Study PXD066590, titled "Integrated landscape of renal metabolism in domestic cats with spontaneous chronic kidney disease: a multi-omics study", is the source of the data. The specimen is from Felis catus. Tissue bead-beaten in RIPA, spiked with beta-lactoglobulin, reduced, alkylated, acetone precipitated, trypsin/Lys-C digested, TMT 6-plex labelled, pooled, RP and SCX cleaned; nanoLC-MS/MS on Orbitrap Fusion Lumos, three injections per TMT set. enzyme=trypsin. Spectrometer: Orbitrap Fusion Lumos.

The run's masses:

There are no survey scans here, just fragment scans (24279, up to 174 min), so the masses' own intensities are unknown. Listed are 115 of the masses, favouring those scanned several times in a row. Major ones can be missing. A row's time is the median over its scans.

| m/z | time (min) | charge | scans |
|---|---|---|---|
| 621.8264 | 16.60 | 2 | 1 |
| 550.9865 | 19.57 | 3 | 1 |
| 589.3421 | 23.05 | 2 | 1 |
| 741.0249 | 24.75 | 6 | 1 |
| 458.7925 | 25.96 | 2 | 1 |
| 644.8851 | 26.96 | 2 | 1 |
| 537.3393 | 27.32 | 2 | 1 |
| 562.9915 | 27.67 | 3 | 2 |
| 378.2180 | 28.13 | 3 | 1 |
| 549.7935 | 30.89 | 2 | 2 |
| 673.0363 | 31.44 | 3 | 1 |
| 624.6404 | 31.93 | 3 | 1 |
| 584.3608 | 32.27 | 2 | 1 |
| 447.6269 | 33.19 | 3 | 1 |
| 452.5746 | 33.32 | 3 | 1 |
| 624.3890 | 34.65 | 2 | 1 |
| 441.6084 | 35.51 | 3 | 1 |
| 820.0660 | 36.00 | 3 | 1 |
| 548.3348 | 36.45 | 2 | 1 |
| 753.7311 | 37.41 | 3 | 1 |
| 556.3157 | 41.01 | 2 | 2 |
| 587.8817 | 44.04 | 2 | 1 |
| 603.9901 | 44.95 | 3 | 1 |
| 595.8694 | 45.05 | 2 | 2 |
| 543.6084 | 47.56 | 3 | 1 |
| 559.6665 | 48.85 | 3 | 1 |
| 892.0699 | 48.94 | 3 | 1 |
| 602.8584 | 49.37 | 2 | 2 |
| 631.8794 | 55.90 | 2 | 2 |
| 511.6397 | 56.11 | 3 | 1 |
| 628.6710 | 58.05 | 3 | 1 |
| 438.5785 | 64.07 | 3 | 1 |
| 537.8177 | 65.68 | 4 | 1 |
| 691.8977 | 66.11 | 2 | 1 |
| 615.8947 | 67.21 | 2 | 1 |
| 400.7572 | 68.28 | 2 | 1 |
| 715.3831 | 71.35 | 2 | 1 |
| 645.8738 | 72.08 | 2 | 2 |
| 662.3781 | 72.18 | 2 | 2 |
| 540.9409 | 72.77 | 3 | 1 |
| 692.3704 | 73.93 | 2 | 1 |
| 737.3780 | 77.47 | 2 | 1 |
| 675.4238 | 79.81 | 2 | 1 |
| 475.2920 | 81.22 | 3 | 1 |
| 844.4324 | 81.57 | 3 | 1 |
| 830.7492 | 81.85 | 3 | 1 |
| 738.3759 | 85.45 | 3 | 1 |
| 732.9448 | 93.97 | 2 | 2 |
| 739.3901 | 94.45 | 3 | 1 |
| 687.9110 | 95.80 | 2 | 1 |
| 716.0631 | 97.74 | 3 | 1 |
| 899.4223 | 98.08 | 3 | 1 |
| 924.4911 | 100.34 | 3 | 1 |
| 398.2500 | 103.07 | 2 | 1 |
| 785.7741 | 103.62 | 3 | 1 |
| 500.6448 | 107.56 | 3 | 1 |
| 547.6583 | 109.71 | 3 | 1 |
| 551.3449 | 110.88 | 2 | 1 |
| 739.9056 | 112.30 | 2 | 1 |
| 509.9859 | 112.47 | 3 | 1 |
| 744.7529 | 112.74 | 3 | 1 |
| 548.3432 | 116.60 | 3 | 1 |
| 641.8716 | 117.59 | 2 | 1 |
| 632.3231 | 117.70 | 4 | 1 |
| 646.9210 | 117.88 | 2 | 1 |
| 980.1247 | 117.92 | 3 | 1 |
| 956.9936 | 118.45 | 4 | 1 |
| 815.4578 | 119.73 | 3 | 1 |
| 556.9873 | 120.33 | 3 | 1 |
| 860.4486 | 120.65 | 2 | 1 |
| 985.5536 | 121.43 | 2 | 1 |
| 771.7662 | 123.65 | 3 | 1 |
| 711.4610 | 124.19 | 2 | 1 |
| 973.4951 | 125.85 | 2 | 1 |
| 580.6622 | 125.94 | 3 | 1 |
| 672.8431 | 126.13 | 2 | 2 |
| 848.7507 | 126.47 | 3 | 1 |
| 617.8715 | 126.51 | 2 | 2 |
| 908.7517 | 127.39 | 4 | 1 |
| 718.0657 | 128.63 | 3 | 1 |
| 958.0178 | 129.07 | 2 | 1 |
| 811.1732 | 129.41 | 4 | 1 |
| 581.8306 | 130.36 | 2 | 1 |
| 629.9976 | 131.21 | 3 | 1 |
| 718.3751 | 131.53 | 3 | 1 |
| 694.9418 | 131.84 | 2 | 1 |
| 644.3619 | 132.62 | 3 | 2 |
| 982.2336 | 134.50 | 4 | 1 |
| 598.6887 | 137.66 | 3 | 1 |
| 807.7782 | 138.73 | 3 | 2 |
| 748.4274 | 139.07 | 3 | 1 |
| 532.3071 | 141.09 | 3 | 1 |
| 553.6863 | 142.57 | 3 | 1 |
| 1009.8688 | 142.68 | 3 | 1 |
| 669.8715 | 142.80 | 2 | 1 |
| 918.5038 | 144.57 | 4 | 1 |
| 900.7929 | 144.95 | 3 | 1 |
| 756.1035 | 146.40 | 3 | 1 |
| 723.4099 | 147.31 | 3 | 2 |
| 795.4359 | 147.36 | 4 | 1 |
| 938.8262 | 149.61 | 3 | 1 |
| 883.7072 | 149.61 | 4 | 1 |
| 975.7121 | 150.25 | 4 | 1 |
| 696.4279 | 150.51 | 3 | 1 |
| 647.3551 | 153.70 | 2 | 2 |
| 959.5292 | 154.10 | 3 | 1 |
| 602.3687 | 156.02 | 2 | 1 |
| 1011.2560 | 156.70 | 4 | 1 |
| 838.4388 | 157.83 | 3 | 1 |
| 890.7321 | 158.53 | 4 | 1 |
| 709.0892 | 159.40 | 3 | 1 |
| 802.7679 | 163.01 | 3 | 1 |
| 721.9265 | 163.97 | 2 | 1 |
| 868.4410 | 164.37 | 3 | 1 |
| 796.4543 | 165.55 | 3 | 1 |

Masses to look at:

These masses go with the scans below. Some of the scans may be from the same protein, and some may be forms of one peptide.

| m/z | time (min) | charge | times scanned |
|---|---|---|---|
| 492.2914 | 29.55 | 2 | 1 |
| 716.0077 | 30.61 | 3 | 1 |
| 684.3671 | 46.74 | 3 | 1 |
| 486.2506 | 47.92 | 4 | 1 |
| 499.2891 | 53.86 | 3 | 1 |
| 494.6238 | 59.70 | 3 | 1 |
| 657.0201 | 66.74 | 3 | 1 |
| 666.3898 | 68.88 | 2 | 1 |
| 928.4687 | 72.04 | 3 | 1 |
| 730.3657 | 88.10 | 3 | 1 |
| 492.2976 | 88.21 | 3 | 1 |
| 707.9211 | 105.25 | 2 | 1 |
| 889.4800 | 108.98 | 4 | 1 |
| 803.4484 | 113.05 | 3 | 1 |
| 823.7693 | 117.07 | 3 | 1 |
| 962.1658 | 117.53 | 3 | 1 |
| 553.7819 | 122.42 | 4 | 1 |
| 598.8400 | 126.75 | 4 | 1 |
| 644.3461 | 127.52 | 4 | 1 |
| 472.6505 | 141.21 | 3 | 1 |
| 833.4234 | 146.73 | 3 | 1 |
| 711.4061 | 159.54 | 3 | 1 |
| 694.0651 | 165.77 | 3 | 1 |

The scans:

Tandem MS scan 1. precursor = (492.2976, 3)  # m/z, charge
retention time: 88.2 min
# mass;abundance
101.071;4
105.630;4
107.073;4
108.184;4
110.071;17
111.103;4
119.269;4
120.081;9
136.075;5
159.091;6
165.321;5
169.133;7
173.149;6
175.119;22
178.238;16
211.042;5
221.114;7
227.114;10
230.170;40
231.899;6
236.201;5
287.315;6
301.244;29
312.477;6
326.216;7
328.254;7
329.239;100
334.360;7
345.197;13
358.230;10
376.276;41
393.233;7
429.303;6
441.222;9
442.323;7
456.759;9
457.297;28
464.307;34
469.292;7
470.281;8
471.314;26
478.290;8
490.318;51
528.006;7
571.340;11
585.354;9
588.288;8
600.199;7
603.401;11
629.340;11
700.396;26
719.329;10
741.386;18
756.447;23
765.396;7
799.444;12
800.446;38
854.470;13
Proposed peptides:
#1 [TMT6plex]-GAVWGATLNK[TMT6plex] (high)
From: Serine-threonine kinase receptor-associated protein (STRAP, A0ABI7Z2K7)
Matched peaks: 490.318 [y2], 376.276 [y1], 230.170 [tag ion], 457.297 [b3], 700.396 [b5], 854.470 [b7-18], 603.401 [y3], 358.230 [b2], 429.303 [a3], 159.091 [imm(W)]

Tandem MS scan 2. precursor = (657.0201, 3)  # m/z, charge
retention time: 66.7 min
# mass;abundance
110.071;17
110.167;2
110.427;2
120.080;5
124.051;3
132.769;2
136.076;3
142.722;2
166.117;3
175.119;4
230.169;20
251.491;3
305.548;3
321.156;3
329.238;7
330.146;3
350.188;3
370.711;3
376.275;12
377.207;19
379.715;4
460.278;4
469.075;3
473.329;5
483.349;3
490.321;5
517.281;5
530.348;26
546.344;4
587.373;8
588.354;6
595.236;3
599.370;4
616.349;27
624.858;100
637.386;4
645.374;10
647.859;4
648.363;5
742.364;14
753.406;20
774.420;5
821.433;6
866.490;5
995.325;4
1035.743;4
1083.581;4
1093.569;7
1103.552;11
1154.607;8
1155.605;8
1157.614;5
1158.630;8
Proposed peptides:
#1 [TMT6plex]-GETVHIPTMEN[Deamidated]GPK[TMT6plex] (very high)
From: Branched-chain-amino-acid aminotransferase (BCAT1, A0ABI7XPE7)
Matched peaks: 616.349 [b4], 530.348 [y3], 753.406 [b5], 230.169 [tag ion], 377.207 [b5^2], 110.071 [imm(H)], 376.275 [y1], 1103.552 [y8], 645.374 [y4], 588.354 [a4], 774.420 [y5], 473.329 [y2], 866.490 [b6], 517.281 [b3], 330.146 [int(PTM)]

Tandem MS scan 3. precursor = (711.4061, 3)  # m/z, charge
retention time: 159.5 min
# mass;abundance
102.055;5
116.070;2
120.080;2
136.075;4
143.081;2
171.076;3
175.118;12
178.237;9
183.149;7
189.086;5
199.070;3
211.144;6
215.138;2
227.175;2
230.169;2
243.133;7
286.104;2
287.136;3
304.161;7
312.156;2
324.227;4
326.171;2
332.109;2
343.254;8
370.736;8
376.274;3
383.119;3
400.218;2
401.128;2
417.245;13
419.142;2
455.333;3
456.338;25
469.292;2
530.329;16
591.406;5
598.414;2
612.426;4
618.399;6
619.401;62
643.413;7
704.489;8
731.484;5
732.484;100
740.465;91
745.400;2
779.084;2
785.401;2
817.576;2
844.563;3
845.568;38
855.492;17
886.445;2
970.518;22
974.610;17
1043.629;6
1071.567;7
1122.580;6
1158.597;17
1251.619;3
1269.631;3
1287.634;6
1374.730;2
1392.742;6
Proposed peptides:
#1 [TMT6plex]-LLYLLESTDDPIIIER (very high)
From: Armadillo repeat-containing domain-containing protein (LYPLA2, A0ABI7XXY3)
Matched peaks: 732.484 [b4], 740.465 [y6], 619.401 [b3], 845.568 [b5], 456.338 [b2], 970.518 [y8], 1158.597 [y10], 974.610 [b6], 855.492 [y7], 530.329 [y4], 417.245 [y3], 175.118 [y1], 704.489 [a4], 370.736 [y6^2], 343.254 [b1], 643.413 [y5], 304.161 [y2], 1071.567 [y9], 243.133 [int(LE)], 183.149 [int(PI-28)], 1043.629 [b7-18], 1392.742 [b10], 1287.634 [y11], 211.144 [int(PI)], 102.055 [imm(E)], 591.406 [a3], 189.086 [int(ST)], 136.075 [imm(Y)], 324.227 [int(PII)], 171.076 [int(ST-18)], 287.136 [y2-17], 1269.631 [y11-18], 817.576 [a5], 230.169 [tag ion], 215.138 [int(LE-28)], 1374.730 [b10-18], 332.109 [int(TDD)], 326.171 [int(DPI)], 227.175 [int(LL)], 400.218 [y3-17], 419.142 [int(STDD)]

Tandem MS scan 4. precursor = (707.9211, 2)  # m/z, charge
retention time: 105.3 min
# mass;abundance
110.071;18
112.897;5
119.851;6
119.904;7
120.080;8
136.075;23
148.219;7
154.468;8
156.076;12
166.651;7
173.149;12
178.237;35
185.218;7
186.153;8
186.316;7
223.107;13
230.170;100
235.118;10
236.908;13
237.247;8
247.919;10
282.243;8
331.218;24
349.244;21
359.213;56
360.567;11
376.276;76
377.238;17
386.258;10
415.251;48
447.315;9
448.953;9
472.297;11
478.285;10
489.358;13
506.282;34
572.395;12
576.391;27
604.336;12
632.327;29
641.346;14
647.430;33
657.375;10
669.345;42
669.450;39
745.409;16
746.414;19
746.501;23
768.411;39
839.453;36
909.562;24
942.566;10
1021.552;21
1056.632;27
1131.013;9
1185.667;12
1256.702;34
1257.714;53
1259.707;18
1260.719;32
Proposed peptides:
#1 [TMT6plex]-EFYVASIK[TMT6plex] (very high)
From: PDZ domain-containing protein (SYNPO2, A0ABI7XM53)
Matched peaks: 230.170 [tag ion], 376.276 [y1], 359.213 [b1], 669.345 [b3], 768.411 [b4], 839.453 [b5], 506.282 [b2], 647.430 [y4], 1056.632 [y7], 576.391 [y3], 909.562 [y6], 331.218 [a1], 136.075 [imm(Y)], 746.501 [y5], 1021.552 [b7-18], 641.346 [a3], 489.358 [y2], 478.285 [a2], 120.080 [imm(F)]

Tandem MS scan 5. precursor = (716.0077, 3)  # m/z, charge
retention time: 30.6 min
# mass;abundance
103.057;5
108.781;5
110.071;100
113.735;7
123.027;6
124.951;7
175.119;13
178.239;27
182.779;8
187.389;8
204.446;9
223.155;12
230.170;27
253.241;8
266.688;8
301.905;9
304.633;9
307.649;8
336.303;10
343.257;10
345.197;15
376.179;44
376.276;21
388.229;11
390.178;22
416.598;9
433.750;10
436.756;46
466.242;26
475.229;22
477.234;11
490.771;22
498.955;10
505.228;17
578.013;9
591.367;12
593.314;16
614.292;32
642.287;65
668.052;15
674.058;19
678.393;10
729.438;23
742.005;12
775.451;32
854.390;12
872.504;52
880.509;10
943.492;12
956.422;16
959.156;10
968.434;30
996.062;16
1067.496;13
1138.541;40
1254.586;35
Proposed peptides:
#1 [TMT6plex]-DC[Carbamidomethyl]HHLGIQNNFDYQR (very high)
From: Deoxynucleoside triphosphate triphosphohydrolase SAMHD1 (SAMHD1, M3WHZ0)
Matched peaks: 110.071 [imm(H)], 642.287 [b3], 1254.586 [y10], 614.292 [a3], 230.170 [tag ion], 466.242 [y3], 475.229 [b6^2], 390.178 [b4^2], 505.228 [b2], 956.422 [y7], 345.197 [b1], 175.119 [y1], 477.234 [a2]

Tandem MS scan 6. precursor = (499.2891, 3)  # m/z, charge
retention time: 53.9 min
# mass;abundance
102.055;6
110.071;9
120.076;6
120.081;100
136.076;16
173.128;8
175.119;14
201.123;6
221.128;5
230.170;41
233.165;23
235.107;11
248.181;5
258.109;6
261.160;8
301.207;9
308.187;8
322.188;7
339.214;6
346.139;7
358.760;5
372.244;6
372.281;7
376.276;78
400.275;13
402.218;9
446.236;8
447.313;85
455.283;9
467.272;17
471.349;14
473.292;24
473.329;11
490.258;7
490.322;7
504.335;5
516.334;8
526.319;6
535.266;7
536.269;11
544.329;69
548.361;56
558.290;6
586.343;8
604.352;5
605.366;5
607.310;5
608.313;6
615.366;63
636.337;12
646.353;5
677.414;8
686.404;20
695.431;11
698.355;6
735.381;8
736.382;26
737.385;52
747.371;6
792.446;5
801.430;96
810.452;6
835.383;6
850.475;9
Proposed peptides:
#1 [TMT6plex]-AATAAADFTAK[TMT6plex] (very high)
From: Serine-threonine kinase receptor-associated protein (STRAP, A0ABI7Z2K7)
Matched peaks: 120.081 [imm(F)], 801.430 [b7], 447.313 [y2], 376.276 [y1], 544.329 [b4], 615.366 [b5], 548.361 [y3], 230.170 [tag ion], 473.292 [b3], 686.404 [b6], 695.431 [y4], 301.207 [b1], 455.283 [b3-18], 677.414 [y4-18], 516.334 [a4], 258.109 [int(AAD)], 526.319 [b4-18], 372.244 [b2], 810.452 [y5], 339.214 [y4-18^2], 792.446 [y5-18]

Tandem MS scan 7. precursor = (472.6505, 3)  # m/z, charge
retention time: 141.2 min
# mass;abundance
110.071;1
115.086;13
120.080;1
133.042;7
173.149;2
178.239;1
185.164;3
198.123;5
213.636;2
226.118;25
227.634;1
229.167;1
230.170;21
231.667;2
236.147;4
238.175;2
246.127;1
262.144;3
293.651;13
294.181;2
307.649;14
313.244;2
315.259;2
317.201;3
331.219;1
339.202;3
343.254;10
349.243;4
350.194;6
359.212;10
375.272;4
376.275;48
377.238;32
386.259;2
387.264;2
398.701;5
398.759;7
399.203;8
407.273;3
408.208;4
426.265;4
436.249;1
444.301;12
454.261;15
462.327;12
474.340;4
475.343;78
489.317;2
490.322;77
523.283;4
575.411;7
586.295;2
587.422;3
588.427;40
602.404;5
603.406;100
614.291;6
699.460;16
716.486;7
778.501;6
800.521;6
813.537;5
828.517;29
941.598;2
Proposed peptides:
#1 [TMT6plex]-FIIPQIVK[TMT6plex] (very high)
From: L-lactate dehydrogenase (LDHB, A0ABI7YQD8)
Matched peaks: 603.406 [b3], 475.343 [y2], 490.322 [b2], 376.275 [y1], 588.427 [y3], 377.238 [b1], 828.517 [b5], 226.118 [int(PQ)], 230.170 [tag ion], 699.460 [y4-17], 462.327 [a2], 716.486 [y4], 575.411 [a3], 398.759 [y5-17^2], 800.521 [a5], 198.123 [int(PQ-28)], 813.537 [y5], 349.243 [a1], 407.273 [y5^2], 339.202 [int(IPQ)], 238.175 [y2^2], 941.598 [b6], 120.080 [imm(F)]

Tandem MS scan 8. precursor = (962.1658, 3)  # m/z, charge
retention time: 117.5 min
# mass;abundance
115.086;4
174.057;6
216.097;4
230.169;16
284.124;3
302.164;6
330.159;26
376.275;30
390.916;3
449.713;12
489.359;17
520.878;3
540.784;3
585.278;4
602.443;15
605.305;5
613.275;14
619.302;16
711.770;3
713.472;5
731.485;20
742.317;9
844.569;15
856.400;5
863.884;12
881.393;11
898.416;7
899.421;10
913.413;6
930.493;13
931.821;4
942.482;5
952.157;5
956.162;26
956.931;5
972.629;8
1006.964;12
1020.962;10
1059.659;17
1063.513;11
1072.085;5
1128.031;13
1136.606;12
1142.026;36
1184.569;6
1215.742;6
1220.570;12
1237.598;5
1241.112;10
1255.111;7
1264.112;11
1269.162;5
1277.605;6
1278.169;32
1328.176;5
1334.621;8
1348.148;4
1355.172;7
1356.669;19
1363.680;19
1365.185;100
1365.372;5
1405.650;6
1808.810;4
Proposed peptides:
#1 [Acetyl]-MRPGEERPLEGGAC[Carbamidomethyl]SGVSQLELLK[TMT6plex] (very high)
From: Xaa-Arg dipeptidase (PM20D2, A0ABI7XM68)
Matched peaks: 1142.026 [b21^2], 1278.169 [y22^2], 376.275 [y1], 330.159 [b2], 956.162 [parent-18^3], 731.485 [y4], 489.359 [y2], 1059.659 [y7], 230.169 [tag ion], 619.302 [b10^2], 602.443 [y3], 844.569 [y5], 613.275 [b5], 863.884 [b16^2], 1136.606 [y19^2], 1220.570 [b10-17], 449.713 [b7^2], 881.393 [b7-17], 1020.962 [b19^2], 742.317 [b6], 972.629 [y6], 1334.621 [b12-17], 1255.111 [b23^2], 898.416 [b7], 1405.650 [b13-17], 302.164 [a2], 1215.742 [y9], 913.413 [b17^2], 174.057 [b1], 956.931 [b18^2], 1072.085 [y18^2], 713.472 [y4-18], 1269.162 [y22-18^2], 1237.598 [b10], 1808.810 [b17-17], 216.097 [int(SQ)], 585.278 [a5], 284.124 [int(PGE)]

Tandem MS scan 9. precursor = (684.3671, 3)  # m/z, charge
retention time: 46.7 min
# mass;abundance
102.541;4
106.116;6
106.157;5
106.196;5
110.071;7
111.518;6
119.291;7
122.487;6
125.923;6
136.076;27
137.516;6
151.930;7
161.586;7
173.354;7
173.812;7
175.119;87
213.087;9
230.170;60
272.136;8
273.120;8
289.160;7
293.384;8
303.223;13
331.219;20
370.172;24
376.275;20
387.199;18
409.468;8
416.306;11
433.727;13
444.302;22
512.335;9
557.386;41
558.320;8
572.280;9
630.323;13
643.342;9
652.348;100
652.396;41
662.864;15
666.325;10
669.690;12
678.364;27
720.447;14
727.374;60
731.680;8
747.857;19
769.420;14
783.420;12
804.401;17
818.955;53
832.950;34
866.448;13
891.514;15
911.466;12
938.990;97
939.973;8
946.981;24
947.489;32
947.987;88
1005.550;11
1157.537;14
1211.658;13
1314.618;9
Proposed peptides:
#1 [TMT6plex]-TIIYGNNYRPSGVPDR (very high)
From: Ig lambda variable (A0A291NH67)
Matched peaks: 938.990 [b15^2], 175.119 [y1], 727.374 [y7], 230.170 [tag ion], 557.386 [b3], 832.950 [b13^2], 136.076 [imm(Y)], 678.364 [parent-18^3], 370.172 [y3-17], 444.302 [b2], 331.219 [b1], 747.857 [y13^2], 387.199 [y3], 804.401 [y14^2], 891.514 [b6], 662.864 [b9^2], 720.447 [b4], 433.727 [y8-17^2], 866.448 [y8-17], 303.223 [a1], 630.323 [y6], 783.420 [b12^2], 416.306 [a2], 1005.550 [b7], 666.325 [y12^2], 572.280 [y10-17^2], 1314.618 [y12-17], 213.087 [int(PD)], 273.120 [y2-17], 272.136 [y2-18]

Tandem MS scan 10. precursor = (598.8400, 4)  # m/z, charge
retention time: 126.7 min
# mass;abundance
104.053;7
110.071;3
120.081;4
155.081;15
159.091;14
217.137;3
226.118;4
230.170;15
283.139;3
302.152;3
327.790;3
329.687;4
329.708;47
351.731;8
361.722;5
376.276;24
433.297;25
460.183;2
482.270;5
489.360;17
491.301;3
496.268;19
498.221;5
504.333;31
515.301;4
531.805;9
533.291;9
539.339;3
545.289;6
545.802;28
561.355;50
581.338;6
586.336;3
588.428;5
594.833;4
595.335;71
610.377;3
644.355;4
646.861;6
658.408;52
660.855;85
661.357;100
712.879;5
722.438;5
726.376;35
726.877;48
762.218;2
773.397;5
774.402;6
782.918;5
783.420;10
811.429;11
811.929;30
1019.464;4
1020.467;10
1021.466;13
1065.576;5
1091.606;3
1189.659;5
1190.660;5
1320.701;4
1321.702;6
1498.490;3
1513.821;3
Proposed peptides:
#1 [TMT6plex]-K[TMT6plex]DC[Carbamidomethyl]EVVMMIGLPGAGK[TMT6plex] (very high)
From: Uncharacterized protein (HNRNPU, A0ABI7WM29)
Matched peaks: 661.357 [b7^2+i], 660.855 [b7^2], 595.335 [b6^2], 658.408 [y5], 561.355 [y4], 726.877 [b8^2+i], 329.708 [y5^2], 726.376 [b8^2], 504.333 [y3], 545.802 [b5^2], 433.297 [y2], 376.276 [y1], 496.268 [b4^2], 155.081 [int(PG)], 230.170 [tag ion], 811.429 [b10^2], 783.420 [b9^2+i], 351.731 [b2^2], 104.053 [imm(M)], 774.402 [b9-17^2], 1321.702 [b7+i], 1190.660 [b6+i], 782.918 [b9^2], 1189.659 [b6], 1320.701 [b7], 226.118 [int(PGA)], 586.336 [b6-18^2], 302.152 [int(MIG)], 1513.821 [y13-17], 283.139 [int(PGAG)]

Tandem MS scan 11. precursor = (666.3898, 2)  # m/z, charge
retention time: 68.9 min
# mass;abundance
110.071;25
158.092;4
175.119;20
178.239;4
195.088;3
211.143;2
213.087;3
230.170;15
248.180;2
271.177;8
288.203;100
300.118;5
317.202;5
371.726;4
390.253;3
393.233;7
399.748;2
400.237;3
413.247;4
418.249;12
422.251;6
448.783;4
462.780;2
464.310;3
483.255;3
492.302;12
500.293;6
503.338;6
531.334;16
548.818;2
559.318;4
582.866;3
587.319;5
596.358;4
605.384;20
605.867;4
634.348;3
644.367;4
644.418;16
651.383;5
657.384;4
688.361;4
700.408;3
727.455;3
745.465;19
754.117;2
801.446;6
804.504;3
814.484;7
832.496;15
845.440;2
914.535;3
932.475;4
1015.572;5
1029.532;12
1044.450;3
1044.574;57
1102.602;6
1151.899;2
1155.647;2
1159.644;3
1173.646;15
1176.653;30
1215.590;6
Proposed peptides:
#1 [TMT6plex]-STILTSPDLR (very high)
From: Aspartate aminotransferase (GOT2, A0ABI7W0V2)
Matched peaks: 288.203 [y2], 1044.574 [b8], 175.119 [y1], 745.465 [b5], 531.334 [b3], 644.418 [b4], 230.170 [tag ion], 832.496 [b6], 418.249 [b2], 271.177 [y2-17], 814.484 [b6-18], 801.446 [y7], 503.338 [a3], 1015.572 [y9], 587.319 [y5], 317.202 [b1], 300.118 [int(SPD)], 158.092 [y1-17], 688.361 [y6], 657.384 [parent-18^2], 727.455 [b5-18], 914.535 [y8], 483.255 [y4-17], 400.237 [b2-18], 804.504 [a6], 213.087 [int(PD)], 390.253 [a2]

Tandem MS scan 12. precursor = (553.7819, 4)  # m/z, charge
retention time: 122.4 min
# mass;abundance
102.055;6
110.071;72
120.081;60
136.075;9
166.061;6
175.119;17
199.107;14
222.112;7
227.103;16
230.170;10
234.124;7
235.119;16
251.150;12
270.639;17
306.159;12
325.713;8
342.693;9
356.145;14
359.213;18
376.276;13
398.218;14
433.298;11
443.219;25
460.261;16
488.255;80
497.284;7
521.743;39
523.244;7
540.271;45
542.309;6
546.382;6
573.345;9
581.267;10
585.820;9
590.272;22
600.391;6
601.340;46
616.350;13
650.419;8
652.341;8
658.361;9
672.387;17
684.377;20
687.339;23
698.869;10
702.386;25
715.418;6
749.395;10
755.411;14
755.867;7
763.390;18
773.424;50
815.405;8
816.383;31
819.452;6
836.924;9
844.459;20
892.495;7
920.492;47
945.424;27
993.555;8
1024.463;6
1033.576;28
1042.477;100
Proposed peptides:
#1 [TMT6plex]-EELTAFLHPEEFPHMR (very high)
From: EF-hand domain-containing protein (RCN3, A0ABI7ZP81)
Matched peaks: 1042.477 [y8], 488.255 [b2], 110.071 [imm(H)], 120.081 [imm(F)], 773.424 [b5], 920.492 [b6], 601.340 [b3], 540.271 [y4], 521.743 [y8^2], 816.383 [y6], 1033.576 [b7], 945.424 [y7], 702.386 [b4], 443.219 [y3], 687.339 [y5], 590.272 [y9^2], 684.377 [b4-18], 763.390 [b11^2], 359.213 [b1], 270.639 [y4^2], 175.119 [y1], 235.119 [int(HP)], 227.103 [int(PE)], 460.261 [a2], 755.411 [b5-18], 356.145 [int(PEE)], 398.218 [int(FLH)], 199.107 [int(PE-28)], 251.150 [int(LH)], 306.159 [y2], 581.267 [y9-18^2], 698.869 [b10^2], 230.170 [tag ion], 585.820 [b8^2], 573.345 [a3], 836.924 [b12^2], 892.495 [a6], 523.244 [y4-17], 755.867 [y12^2], 222.112 [y3^2], 1024.463 [y8-18], 102.055 [imm(E)]

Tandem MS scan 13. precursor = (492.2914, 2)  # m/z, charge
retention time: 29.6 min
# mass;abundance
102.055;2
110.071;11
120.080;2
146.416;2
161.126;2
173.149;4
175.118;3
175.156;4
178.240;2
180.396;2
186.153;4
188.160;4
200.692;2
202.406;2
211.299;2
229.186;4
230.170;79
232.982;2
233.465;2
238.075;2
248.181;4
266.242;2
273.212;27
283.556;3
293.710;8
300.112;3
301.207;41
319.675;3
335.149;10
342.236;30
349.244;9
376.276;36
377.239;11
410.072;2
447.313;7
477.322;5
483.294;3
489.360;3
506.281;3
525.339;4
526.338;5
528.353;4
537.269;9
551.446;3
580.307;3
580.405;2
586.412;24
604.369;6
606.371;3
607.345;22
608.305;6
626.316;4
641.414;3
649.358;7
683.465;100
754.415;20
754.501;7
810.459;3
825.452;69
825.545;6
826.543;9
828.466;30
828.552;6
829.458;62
Proposed peptides: none found

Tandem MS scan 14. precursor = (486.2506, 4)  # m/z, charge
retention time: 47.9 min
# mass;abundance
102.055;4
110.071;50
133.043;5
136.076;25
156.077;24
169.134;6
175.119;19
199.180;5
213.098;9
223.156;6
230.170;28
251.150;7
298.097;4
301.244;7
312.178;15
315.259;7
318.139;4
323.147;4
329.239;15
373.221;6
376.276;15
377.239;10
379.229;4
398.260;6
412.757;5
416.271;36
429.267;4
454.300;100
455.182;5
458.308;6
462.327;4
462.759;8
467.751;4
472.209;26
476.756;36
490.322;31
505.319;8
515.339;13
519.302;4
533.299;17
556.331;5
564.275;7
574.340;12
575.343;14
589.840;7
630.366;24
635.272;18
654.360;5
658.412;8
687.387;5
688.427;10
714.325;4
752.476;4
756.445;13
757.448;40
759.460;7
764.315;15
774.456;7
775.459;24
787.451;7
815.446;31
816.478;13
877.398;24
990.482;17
Proposed peptides:
#1 [TMT6plex]-VSVDGQHLLEYC[Carbamidomethyl]HR (very high)
From: Galectin (M3WB02)
Matched peaks: 110.071 [imm(H)], 476.756 [b7^2], 416.271 [b2], 815.446 [b6], 230.170 [tag ion], 472.209 [y3], 136.076 [imm(Y)], 877.398 [y6], 630.366 [b4], 175.119 [y1], 635.272 [y4], 533.299 [b8^2], 990.482 [y7], 329.239 [b1], 312.178 [y2], 764.315 [y5], 515.339 [b3], 787.451 [a6], 564.275 [y8^2], 251.150 [int(HL)], 301.244 [a1], 589.840 [b9^2], 398.260 [b2-18], 223.156 [int(HL-28)], 133.043 [imm(C(cam))], 687.387 [b5], 455.182 [y3-17], 654.360 [b10^2], 318.139 [y4^2], 323.147 [int(GQH)], 467.751 [b7-18^2], 298.097 [int(C[Carbamidomethyl]H)], 102.055 [imm(E)], 714.325 [y11^2]

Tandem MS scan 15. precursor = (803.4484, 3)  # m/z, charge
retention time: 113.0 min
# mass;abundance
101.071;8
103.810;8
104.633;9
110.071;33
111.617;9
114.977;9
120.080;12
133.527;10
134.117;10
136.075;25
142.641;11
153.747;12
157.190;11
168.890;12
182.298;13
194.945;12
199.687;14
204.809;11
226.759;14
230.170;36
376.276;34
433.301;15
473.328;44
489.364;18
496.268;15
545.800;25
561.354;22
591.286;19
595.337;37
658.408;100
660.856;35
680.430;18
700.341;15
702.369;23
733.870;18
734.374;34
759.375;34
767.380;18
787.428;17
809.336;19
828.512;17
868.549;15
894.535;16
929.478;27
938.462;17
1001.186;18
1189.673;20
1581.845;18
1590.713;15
Compared with scan 10, the neutral mass is about 15.99 Da heavier. Recurring here: that scan's b5^2, b6, b6^2, b7^2, y1, y2, y4 and y5. Moved by the same mass, divided by the ion's charge: scan 10's b8^2 to 734.374.
Proposed peptides:
#1 [TMT6plex]-K[TMT6plex]DC[Carbamidomethyl]EVVMM[Oxidation]IGLPGAGK[TMT6plex] (high)
From: Uncharacterized protein (HNRNPU, A0ABI7WM29)
Matched peaks: 658.408 [y5], 595.337 [b6^2], 230.170 [tag ion], 660.856 [b7^2], 376.276 [y1], 734.374 [b8^2], 545.800 [b5^2], 561.354 [y4], 1189.673 [b6], 828.512 [y7], 496.268 [b4^2], 433.301 [y2]

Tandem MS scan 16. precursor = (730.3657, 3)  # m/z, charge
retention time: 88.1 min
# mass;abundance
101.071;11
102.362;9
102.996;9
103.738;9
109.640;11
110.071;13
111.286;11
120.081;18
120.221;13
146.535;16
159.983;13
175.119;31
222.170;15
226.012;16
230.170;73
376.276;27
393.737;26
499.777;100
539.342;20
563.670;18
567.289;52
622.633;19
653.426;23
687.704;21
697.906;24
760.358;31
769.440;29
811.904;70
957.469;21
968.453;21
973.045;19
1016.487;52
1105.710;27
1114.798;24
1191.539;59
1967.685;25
Proposed peptides:
#1 [TMT6plex]-LEASRPDFFSQDYQTR (high)
From: Iron hydrogenase small subunit domain-containing protein (CIAO3, A0ABI7WK47)
Matched peaks: 499.777 [b7^2], 230.170 [tag ion], 811.904 [b12^2], 1191.539 [y9], 567.289 [y4], 175.119 [y1], 769.440 [b5-17], 393.737 [b5^2], 957.469 [b14^2], 120.081 [imm(F)], 101.071 [imm(Q)]

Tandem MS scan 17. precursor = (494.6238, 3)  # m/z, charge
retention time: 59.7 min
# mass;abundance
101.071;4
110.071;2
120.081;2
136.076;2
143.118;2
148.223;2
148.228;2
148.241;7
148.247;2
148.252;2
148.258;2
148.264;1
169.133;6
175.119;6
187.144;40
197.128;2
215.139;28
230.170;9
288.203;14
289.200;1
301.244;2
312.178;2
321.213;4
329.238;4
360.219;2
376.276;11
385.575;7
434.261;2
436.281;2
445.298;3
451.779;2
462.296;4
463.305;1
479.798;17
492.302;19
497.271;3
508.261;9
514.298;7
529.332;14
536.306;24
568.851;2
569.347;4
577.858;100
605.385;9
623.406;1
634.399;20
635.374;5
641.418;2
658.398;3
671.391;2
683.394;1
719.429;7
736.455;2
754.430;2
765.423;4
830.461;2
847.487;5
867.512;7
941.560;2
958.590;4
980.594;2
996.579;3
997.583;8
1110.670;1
Proposed peptides:
#1 [TMT6plex]-VYINQVC[Carbamidomethyl]K[TMT6plex] (very high)
From: Armadillo repeat-containing domain-containing protein (LYPLA2, A0ABI7XXY3)
Matched peaks: 536.306 [y2], 492.302 [b2], 376.276 [y1], 230.170 [tag ion], 605.385 [b3], 719.429 [b4], 847.487 [b5], 635.374 [y3], 329.238 [b1], 101.071 [imm(Q)], 136.076 [imm(Y)], 301.244 [a1], 830.461 [b5-17]

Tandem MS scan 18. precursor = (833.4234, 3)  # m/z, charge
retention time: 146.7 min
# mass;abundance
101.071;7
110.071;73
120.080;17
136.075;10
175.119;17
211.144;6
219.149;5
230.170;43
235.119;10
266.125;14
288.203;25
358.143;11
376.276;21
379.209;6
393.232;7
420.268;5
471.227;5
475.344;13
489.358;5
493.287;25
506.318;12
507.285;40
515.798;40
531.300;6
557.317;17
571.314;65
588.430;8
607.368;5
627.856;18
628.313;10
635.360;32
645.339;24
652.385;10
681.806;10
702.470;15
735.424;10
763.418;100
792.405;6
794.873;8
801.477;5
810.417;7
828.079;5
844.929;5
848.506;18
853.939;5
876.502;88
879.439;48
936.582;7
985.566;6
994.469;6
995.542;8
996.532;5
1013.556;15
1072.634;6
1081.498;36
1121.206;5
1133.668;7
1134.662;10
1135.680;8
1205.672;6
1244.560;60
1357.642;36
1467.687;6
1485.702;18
Proposed peptides:
#1 [TMT6plex]-YLEQLHQLYSDSFPMELR (very high)
From: Signal transducer and activator of transcription (STAT3, A0ABI7ZCK2)
Matched peaks: 763.418 [b4], 876.502 [b5], 110.071 [imm(H)], 571.314 [b7^2], 1244.560 [y10], 879.439 [y7], 230.170 [tag ion], 507.285 [b6^2], 1357.642 [y11], 1081.498 [y9], 635.360 [b3], 288.203 [y2], 645.339 [y5], 627.856 [b8^2], 1485.702 [y12], 848.506 [a5], 120.080 [imm(F)], 175.119 [y1], 1013.556 [b6], 266.125 [int(HQ)], 506.318 [b2], 358.143 [int(PME)], 136.075 [imm(Y)], 735.424 [a4], 628.313 [y5-17], 995.542 [b6-18], 101.071 [imm(Q)], 810.417 [b11^2], 393.232 [b1], 994.469 [y8], 792.405 [y6], 1467.687 [y12-18], 379.209 [int(QLH)], 985.566 [a6], 996.532 [b6-17], 607.368 [a3], 853.939 [b12^2], 844.929 [b12-18^2], 471.227 [int(PMEL)]

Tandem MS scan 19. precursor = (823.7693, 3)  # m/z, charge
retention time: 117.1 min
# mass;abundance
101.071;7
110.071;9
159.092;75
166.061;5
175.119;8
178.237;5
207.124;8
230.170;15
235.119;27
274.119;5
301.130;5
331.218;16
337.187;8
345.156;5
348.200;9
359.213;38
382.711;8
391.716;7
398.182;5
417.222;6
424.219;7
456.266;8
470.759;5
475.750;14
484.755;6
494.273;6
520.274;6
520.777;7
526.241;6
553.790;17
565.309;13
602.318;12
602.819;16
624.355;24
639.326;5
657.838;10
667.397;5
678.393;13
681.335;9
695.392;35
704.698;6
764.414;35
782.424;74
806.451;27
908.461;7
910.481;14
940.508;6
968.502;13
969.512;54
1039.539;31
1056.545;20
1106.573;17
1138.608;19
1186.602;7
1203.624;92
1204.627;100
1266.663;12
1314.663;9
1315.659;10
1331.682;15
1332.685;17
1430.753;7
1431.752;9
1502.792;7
Proposed peptides:
#1 [TMT6plex]-EPPAASWAVQPHYQLATAFR (very high)
From: Xaa-Arg dipeptidase (PM20D2, A0ABI7XM68)
Matched peaks: 1204.627 [y10+i], 1203.624 [y10], 159.092 [imm(W)], 782.424 [b6], 969.512 [y8], 359.213 [b1], 764.414 [b6-18], 695.392 [b5], 1039.539 [b8], 235.119 [int(PH)], 806.451 [y7], 624.355 [b4], 1138.608 [b9], 553.790 [y9^2], 1332.685 [y11+i], 1106.573 [y9], 602.819 [y10^2+i], 331.218 [a1], 230.170 [tag ion], 1331.682 [y11], 678.393 [y6], 968.502 [b7], 565.309 [y5], 602.318 [y10^2], 1266.663 [b10], 1315.659 [y11-17+i], 657.838 [y11-17^2], 1314.663 [y11-17], 1431.752 [y12+i], 110.071 [imm(H)], 175.119 [y1], 456.266 [b2], 337.187 [int(PPAA)], 207.124 [int(PH-28)], 424.219 [int(PPAAS)], 101.071 [imm(Q)], 1430.753 [y12], 1186.602 [y10-17], 526.241 [int(QPHY)], 494.273 [y4], 940.508 [a7], 667.397 [a5], 345.156 [int(ASW)], 301.130 [int(HY)], 274.119 [int(SW)], 398.182 [int(PHY)], 639.326 [int(PHYQL)]

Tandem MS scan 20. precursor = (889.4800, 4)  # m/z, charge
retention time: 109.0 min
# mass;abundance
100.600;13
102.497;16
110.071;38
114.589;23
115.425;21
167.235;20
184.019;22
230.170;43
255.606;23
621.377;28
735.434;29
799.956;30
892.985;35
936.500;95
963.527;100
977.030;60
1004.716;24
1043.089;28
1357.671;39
Proposed peptides:
#1 [TMT6plex]-ETVK[TMT6plex]PVEVEEGESVILPC[Carbamidomethyl]HPPPSAEPLR isolated at M+1 (high)
From: L1 cell adhesion molecule (L1CAM, A0ABI7VRW1)
Matched peaks: 963.527 [y9], 936.500 [b13^2], 977.030 [b14-18^2], 230.170 [tag ion], 1357.671 [y12], 110.071 [imm(H)], 892.985 [b12^2], 799.956 [b10^2], 735.434 [b9^2], 621.377 [b7^2]

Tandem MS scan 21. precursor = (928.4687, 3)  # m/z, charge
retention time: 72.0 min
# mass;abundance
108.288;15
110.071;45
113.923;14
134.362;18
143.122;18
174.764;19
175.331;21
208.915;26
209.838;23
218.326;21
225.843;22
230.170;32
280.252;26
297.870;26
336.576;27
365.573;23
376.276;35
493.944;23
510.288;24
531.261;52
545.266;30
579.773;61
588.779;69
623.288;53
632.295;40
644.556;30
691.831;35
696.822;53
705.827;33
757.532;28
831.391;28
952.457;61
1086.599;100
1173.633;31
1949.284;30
Proposed peptides:
#1 [TMT6plex]-YDSNVSGHSSFVTSPAADNIEK[TMT6plex] (high)
From: OCIA domain-containing protein 1 (OCIAD1, A0ABI7W5U7)
Matched peaks: 1086.599 [y8], 588.779 [b9^2], 579.773 [b9-18^2], 952.457 [b7], 696.822 [b11-18^2], 623.288 [b10-18^2], 110.071 [imm(H)], 632.295 [b10^2], 376.276 [y1], 705.827 [b11^2], 230.170 [tag ion], 1173.633 [y9], 545.266 [b8^2]

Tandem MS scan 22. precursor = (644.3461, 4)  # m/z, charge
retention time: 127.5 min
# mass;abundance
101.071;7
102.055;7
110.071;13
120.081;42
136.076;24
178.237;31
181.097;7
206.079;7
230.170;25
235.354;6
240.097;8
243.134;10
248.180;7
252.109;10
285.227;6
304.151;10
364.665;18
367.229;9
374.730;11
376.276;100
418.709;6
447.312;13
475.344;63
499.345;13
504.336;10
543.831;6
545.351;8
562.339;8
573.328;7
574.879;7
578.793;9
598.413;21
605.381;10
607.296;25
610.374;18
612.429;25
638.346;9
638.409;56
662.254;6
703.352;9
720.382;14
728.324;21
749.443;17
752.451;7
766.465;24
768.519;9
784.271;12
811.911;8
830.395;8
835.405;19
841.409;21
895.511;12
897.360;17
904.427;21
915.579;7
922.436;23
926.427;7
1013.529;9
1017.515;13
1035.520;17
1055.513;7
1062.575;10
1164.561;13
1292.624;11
Proposed peptides:
#1 [TMT6plex]-GLVVLGFPC[Carbamidomethyl]NQFGHQEN[Deamidated]AK[TMT6plex] (moderate)
From: Glutathione peroxidase (GPX1, A0ABI7ZUJ8), if the peptide is right
Matched peaks: 376.276 [y1], 120.081 [imm(F)], 230.170 [tag ion], 598.413 [b4], 110.071 [imm(H)], 447.312 [y2], 499.345 [b3], 1013.529 [y7], 768.519 [b6], 562.339 [y3], 830.395 [y12^2], 101.071 [imm(Q)], 1055.513 [b17-18^2], 915.579 [b7], 102.055 [imm(E)]

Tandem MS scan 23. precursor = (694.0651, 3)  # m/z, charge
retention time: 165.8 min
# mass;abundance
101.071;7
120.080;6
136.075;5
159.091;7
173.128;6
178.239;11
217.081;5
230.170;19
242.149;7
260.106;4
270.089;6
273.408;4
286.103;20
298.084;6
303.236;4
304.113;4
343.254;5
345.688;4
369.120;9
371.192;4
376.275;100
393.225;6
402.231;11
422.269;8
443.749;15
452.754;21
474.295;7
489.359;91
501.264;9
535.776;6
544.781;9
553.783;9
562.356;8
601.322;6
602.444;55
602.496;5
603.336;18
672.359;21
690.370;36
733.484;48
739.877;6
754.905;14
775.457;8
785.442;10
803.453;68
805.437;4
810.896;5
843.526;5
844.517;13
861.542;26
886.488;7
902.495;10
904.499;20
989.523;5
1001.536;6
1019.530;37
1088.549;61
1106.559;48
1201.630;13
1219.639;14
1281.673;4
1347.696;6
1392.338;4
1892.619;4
Proposed peptides:
#1 [TMT6plex]-LMESITDSLQMLIK[TMT6plex] (very high)
From: PDZ domain-containing protein (SYNPO2, A0ABI7XM53)
Matched peaks: 376.275 [y1], 489.359 [y2], 803.453 [b5], 1088.549 [b8-18], 602.444 [y3], 733.484 [y4], 1106.559 [b8], 1019.530 [b7], 690.370 [b4], 861.542 [y5], 672.359 [b4-18], 904.499 [b6], 286.103 [int(TDS-18)], 230.170 [tag ion], 603.336 [b3], 1219.639 [b9], 1201.630 [b9-18], 844.517 [y5-17], 785.442 [b5-18], 775.457 [a5], 474.295 [b2], 242.149 [int(LQ)], 101.071 [imm(Q)], 886.488 [b6-18], 1347.696 [b10], 217.081 [int(ES)], 343.254 [b1], 260.106 [int(QM)], 304.113 [int(TDS)]

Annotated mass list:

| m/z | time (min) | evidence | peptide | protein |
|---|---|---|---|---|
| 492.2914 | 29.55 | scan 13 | no label | - |
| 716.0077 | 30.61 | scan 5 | [TMT6plex]-DC[Carbamidomethyl]HHLGIQNNFDYQR | SAMHD1 |
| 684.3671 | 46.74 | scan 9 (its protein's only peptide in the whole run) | [TMT6plex]-TIIYGNNYRPSGVPDR | Ig lambda variable (A0A291NH67) (rests on one peptide) |
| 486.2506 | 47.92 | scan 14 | [TMT6plex]-VSVDGQHLLEYC[Carbamidomethyl]HR | Galectin (M3WB02) |
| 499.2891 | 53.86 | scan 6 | [TMT6plex]-AATAAADFTAK[TMT6plex] | STRAP |
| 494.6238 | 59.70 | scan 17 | [TMT6plex]-VYINQVC[Carbamidomethyl]K[TMT6plex] | LYPLA2 |
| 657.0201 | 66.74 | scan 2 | [TMT6plex]-GETVHIPTMEN[Deamidated]GPK[TMT6plex] | BCAT1 |
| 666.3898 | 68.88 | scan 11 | [TMT6plex]-STILTSPDLR | GOT2 |
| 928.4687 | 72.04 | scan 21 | [TMT6plex]-YDSNVSGHSSFVTSPAADNIEK[TMT6plex] | OCIAD1 |
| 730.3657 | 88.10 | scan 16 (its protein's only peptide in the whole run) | [TMT6plex]-LEASRPDFFSQDYQTR | CIAO3 (rests on one peptide) |
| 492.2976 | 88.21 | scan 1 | [TMT6plex]-GAVWGATLNK[TMT6plex] | STRAP |
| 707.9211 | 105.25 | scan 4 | [TMT6plex]-EFYVASIK[TMT6plex] | SYNPO2 |
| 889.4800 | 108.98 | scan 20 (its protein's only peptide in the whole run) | [TMT6plex]-ETVK[TMT6plex]PVEVEEGESVILPC[Carbamidomethyl]HPPPSAEPLR isolated at M+1 | L1CAM (rests on one peptide) |
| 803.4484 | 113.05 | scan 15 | [TMT6plex]-K[TMT6plex]DC[Carbamidomethyl]EVVMM[Oxidation]IGLPGAGK[TMT6plex] | HNRNPU |
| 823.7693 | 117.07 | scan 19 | [TMT6plex]-EPPAASWAVQPHYQLATAFR | PM20D2 |
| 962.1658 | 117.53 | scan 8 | [Acetyl]-MRPGEERPLEGGAC[Carbamidomethyl]SGVSQLELLK[TMT6plex] | PM20D2 |
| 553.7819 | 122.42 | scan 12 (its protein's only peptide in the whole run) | [TMT6plex]-EELTAFLHPEEFPHMR | RCN3 (rests on one peptide) |
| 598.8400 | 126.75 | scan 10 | [TMT6plex]-K[TMT6plex]DC[Carbamidomethyl]EVVMMIGLPGAGK[TMT6plex] | HNRNPU |
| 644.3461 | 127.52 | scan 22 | [TMT6plex]-GLVVLGFPC[Carbamidomethyl]NQFGHQEN[Deamidated]AK[TMT6plex] (uncertain) | GPX1, if the peptide is right |
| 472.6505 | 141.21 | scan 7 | [TMT6plex]-FIIPQIVK[TMT6plex] | LDHB |
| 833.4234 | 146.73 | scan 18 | [TMT6plex]-YLEQLHQLYSDSFPMELR | STAT3 |
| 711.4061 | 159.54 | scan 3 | [TMT6plex]-LLYLLESTDDPIIIER | LYPLA2 |
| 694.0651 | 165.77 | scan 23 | [TMT6plex]-LMESITDSLQMLIK[TMT6plex] | SYNPO2 |

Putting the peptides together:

- Scans 1 and 6: 2 peptides of Serine-threonine kinase receptor-associated protein (STRAP, A0ABI7Z2K7). These scans cover residues 60-69 and 74-84 of its 350 residues.
- Scans 3 and 17: 2 peptides of Armadillo repeat-containing domain-containing protein (LYPLA2, A0ABI7XXY3). These scans cover residues 66-81 and 142-149 of its 350 residues.
- Scans 4 and 23: 2 peptides of PDZ domain-containing protein (SYNPO2, A0ABI7XM53). These scans cover residues 72-85 and 130-137 of its 1210 residues.
- Scans 8 and 19: 2 peptides of Xaa-Arg dipeptidase (PM20D2, A0ABI7XM68). These scans cover residues 1-24 and 69-88 of its 433 residues.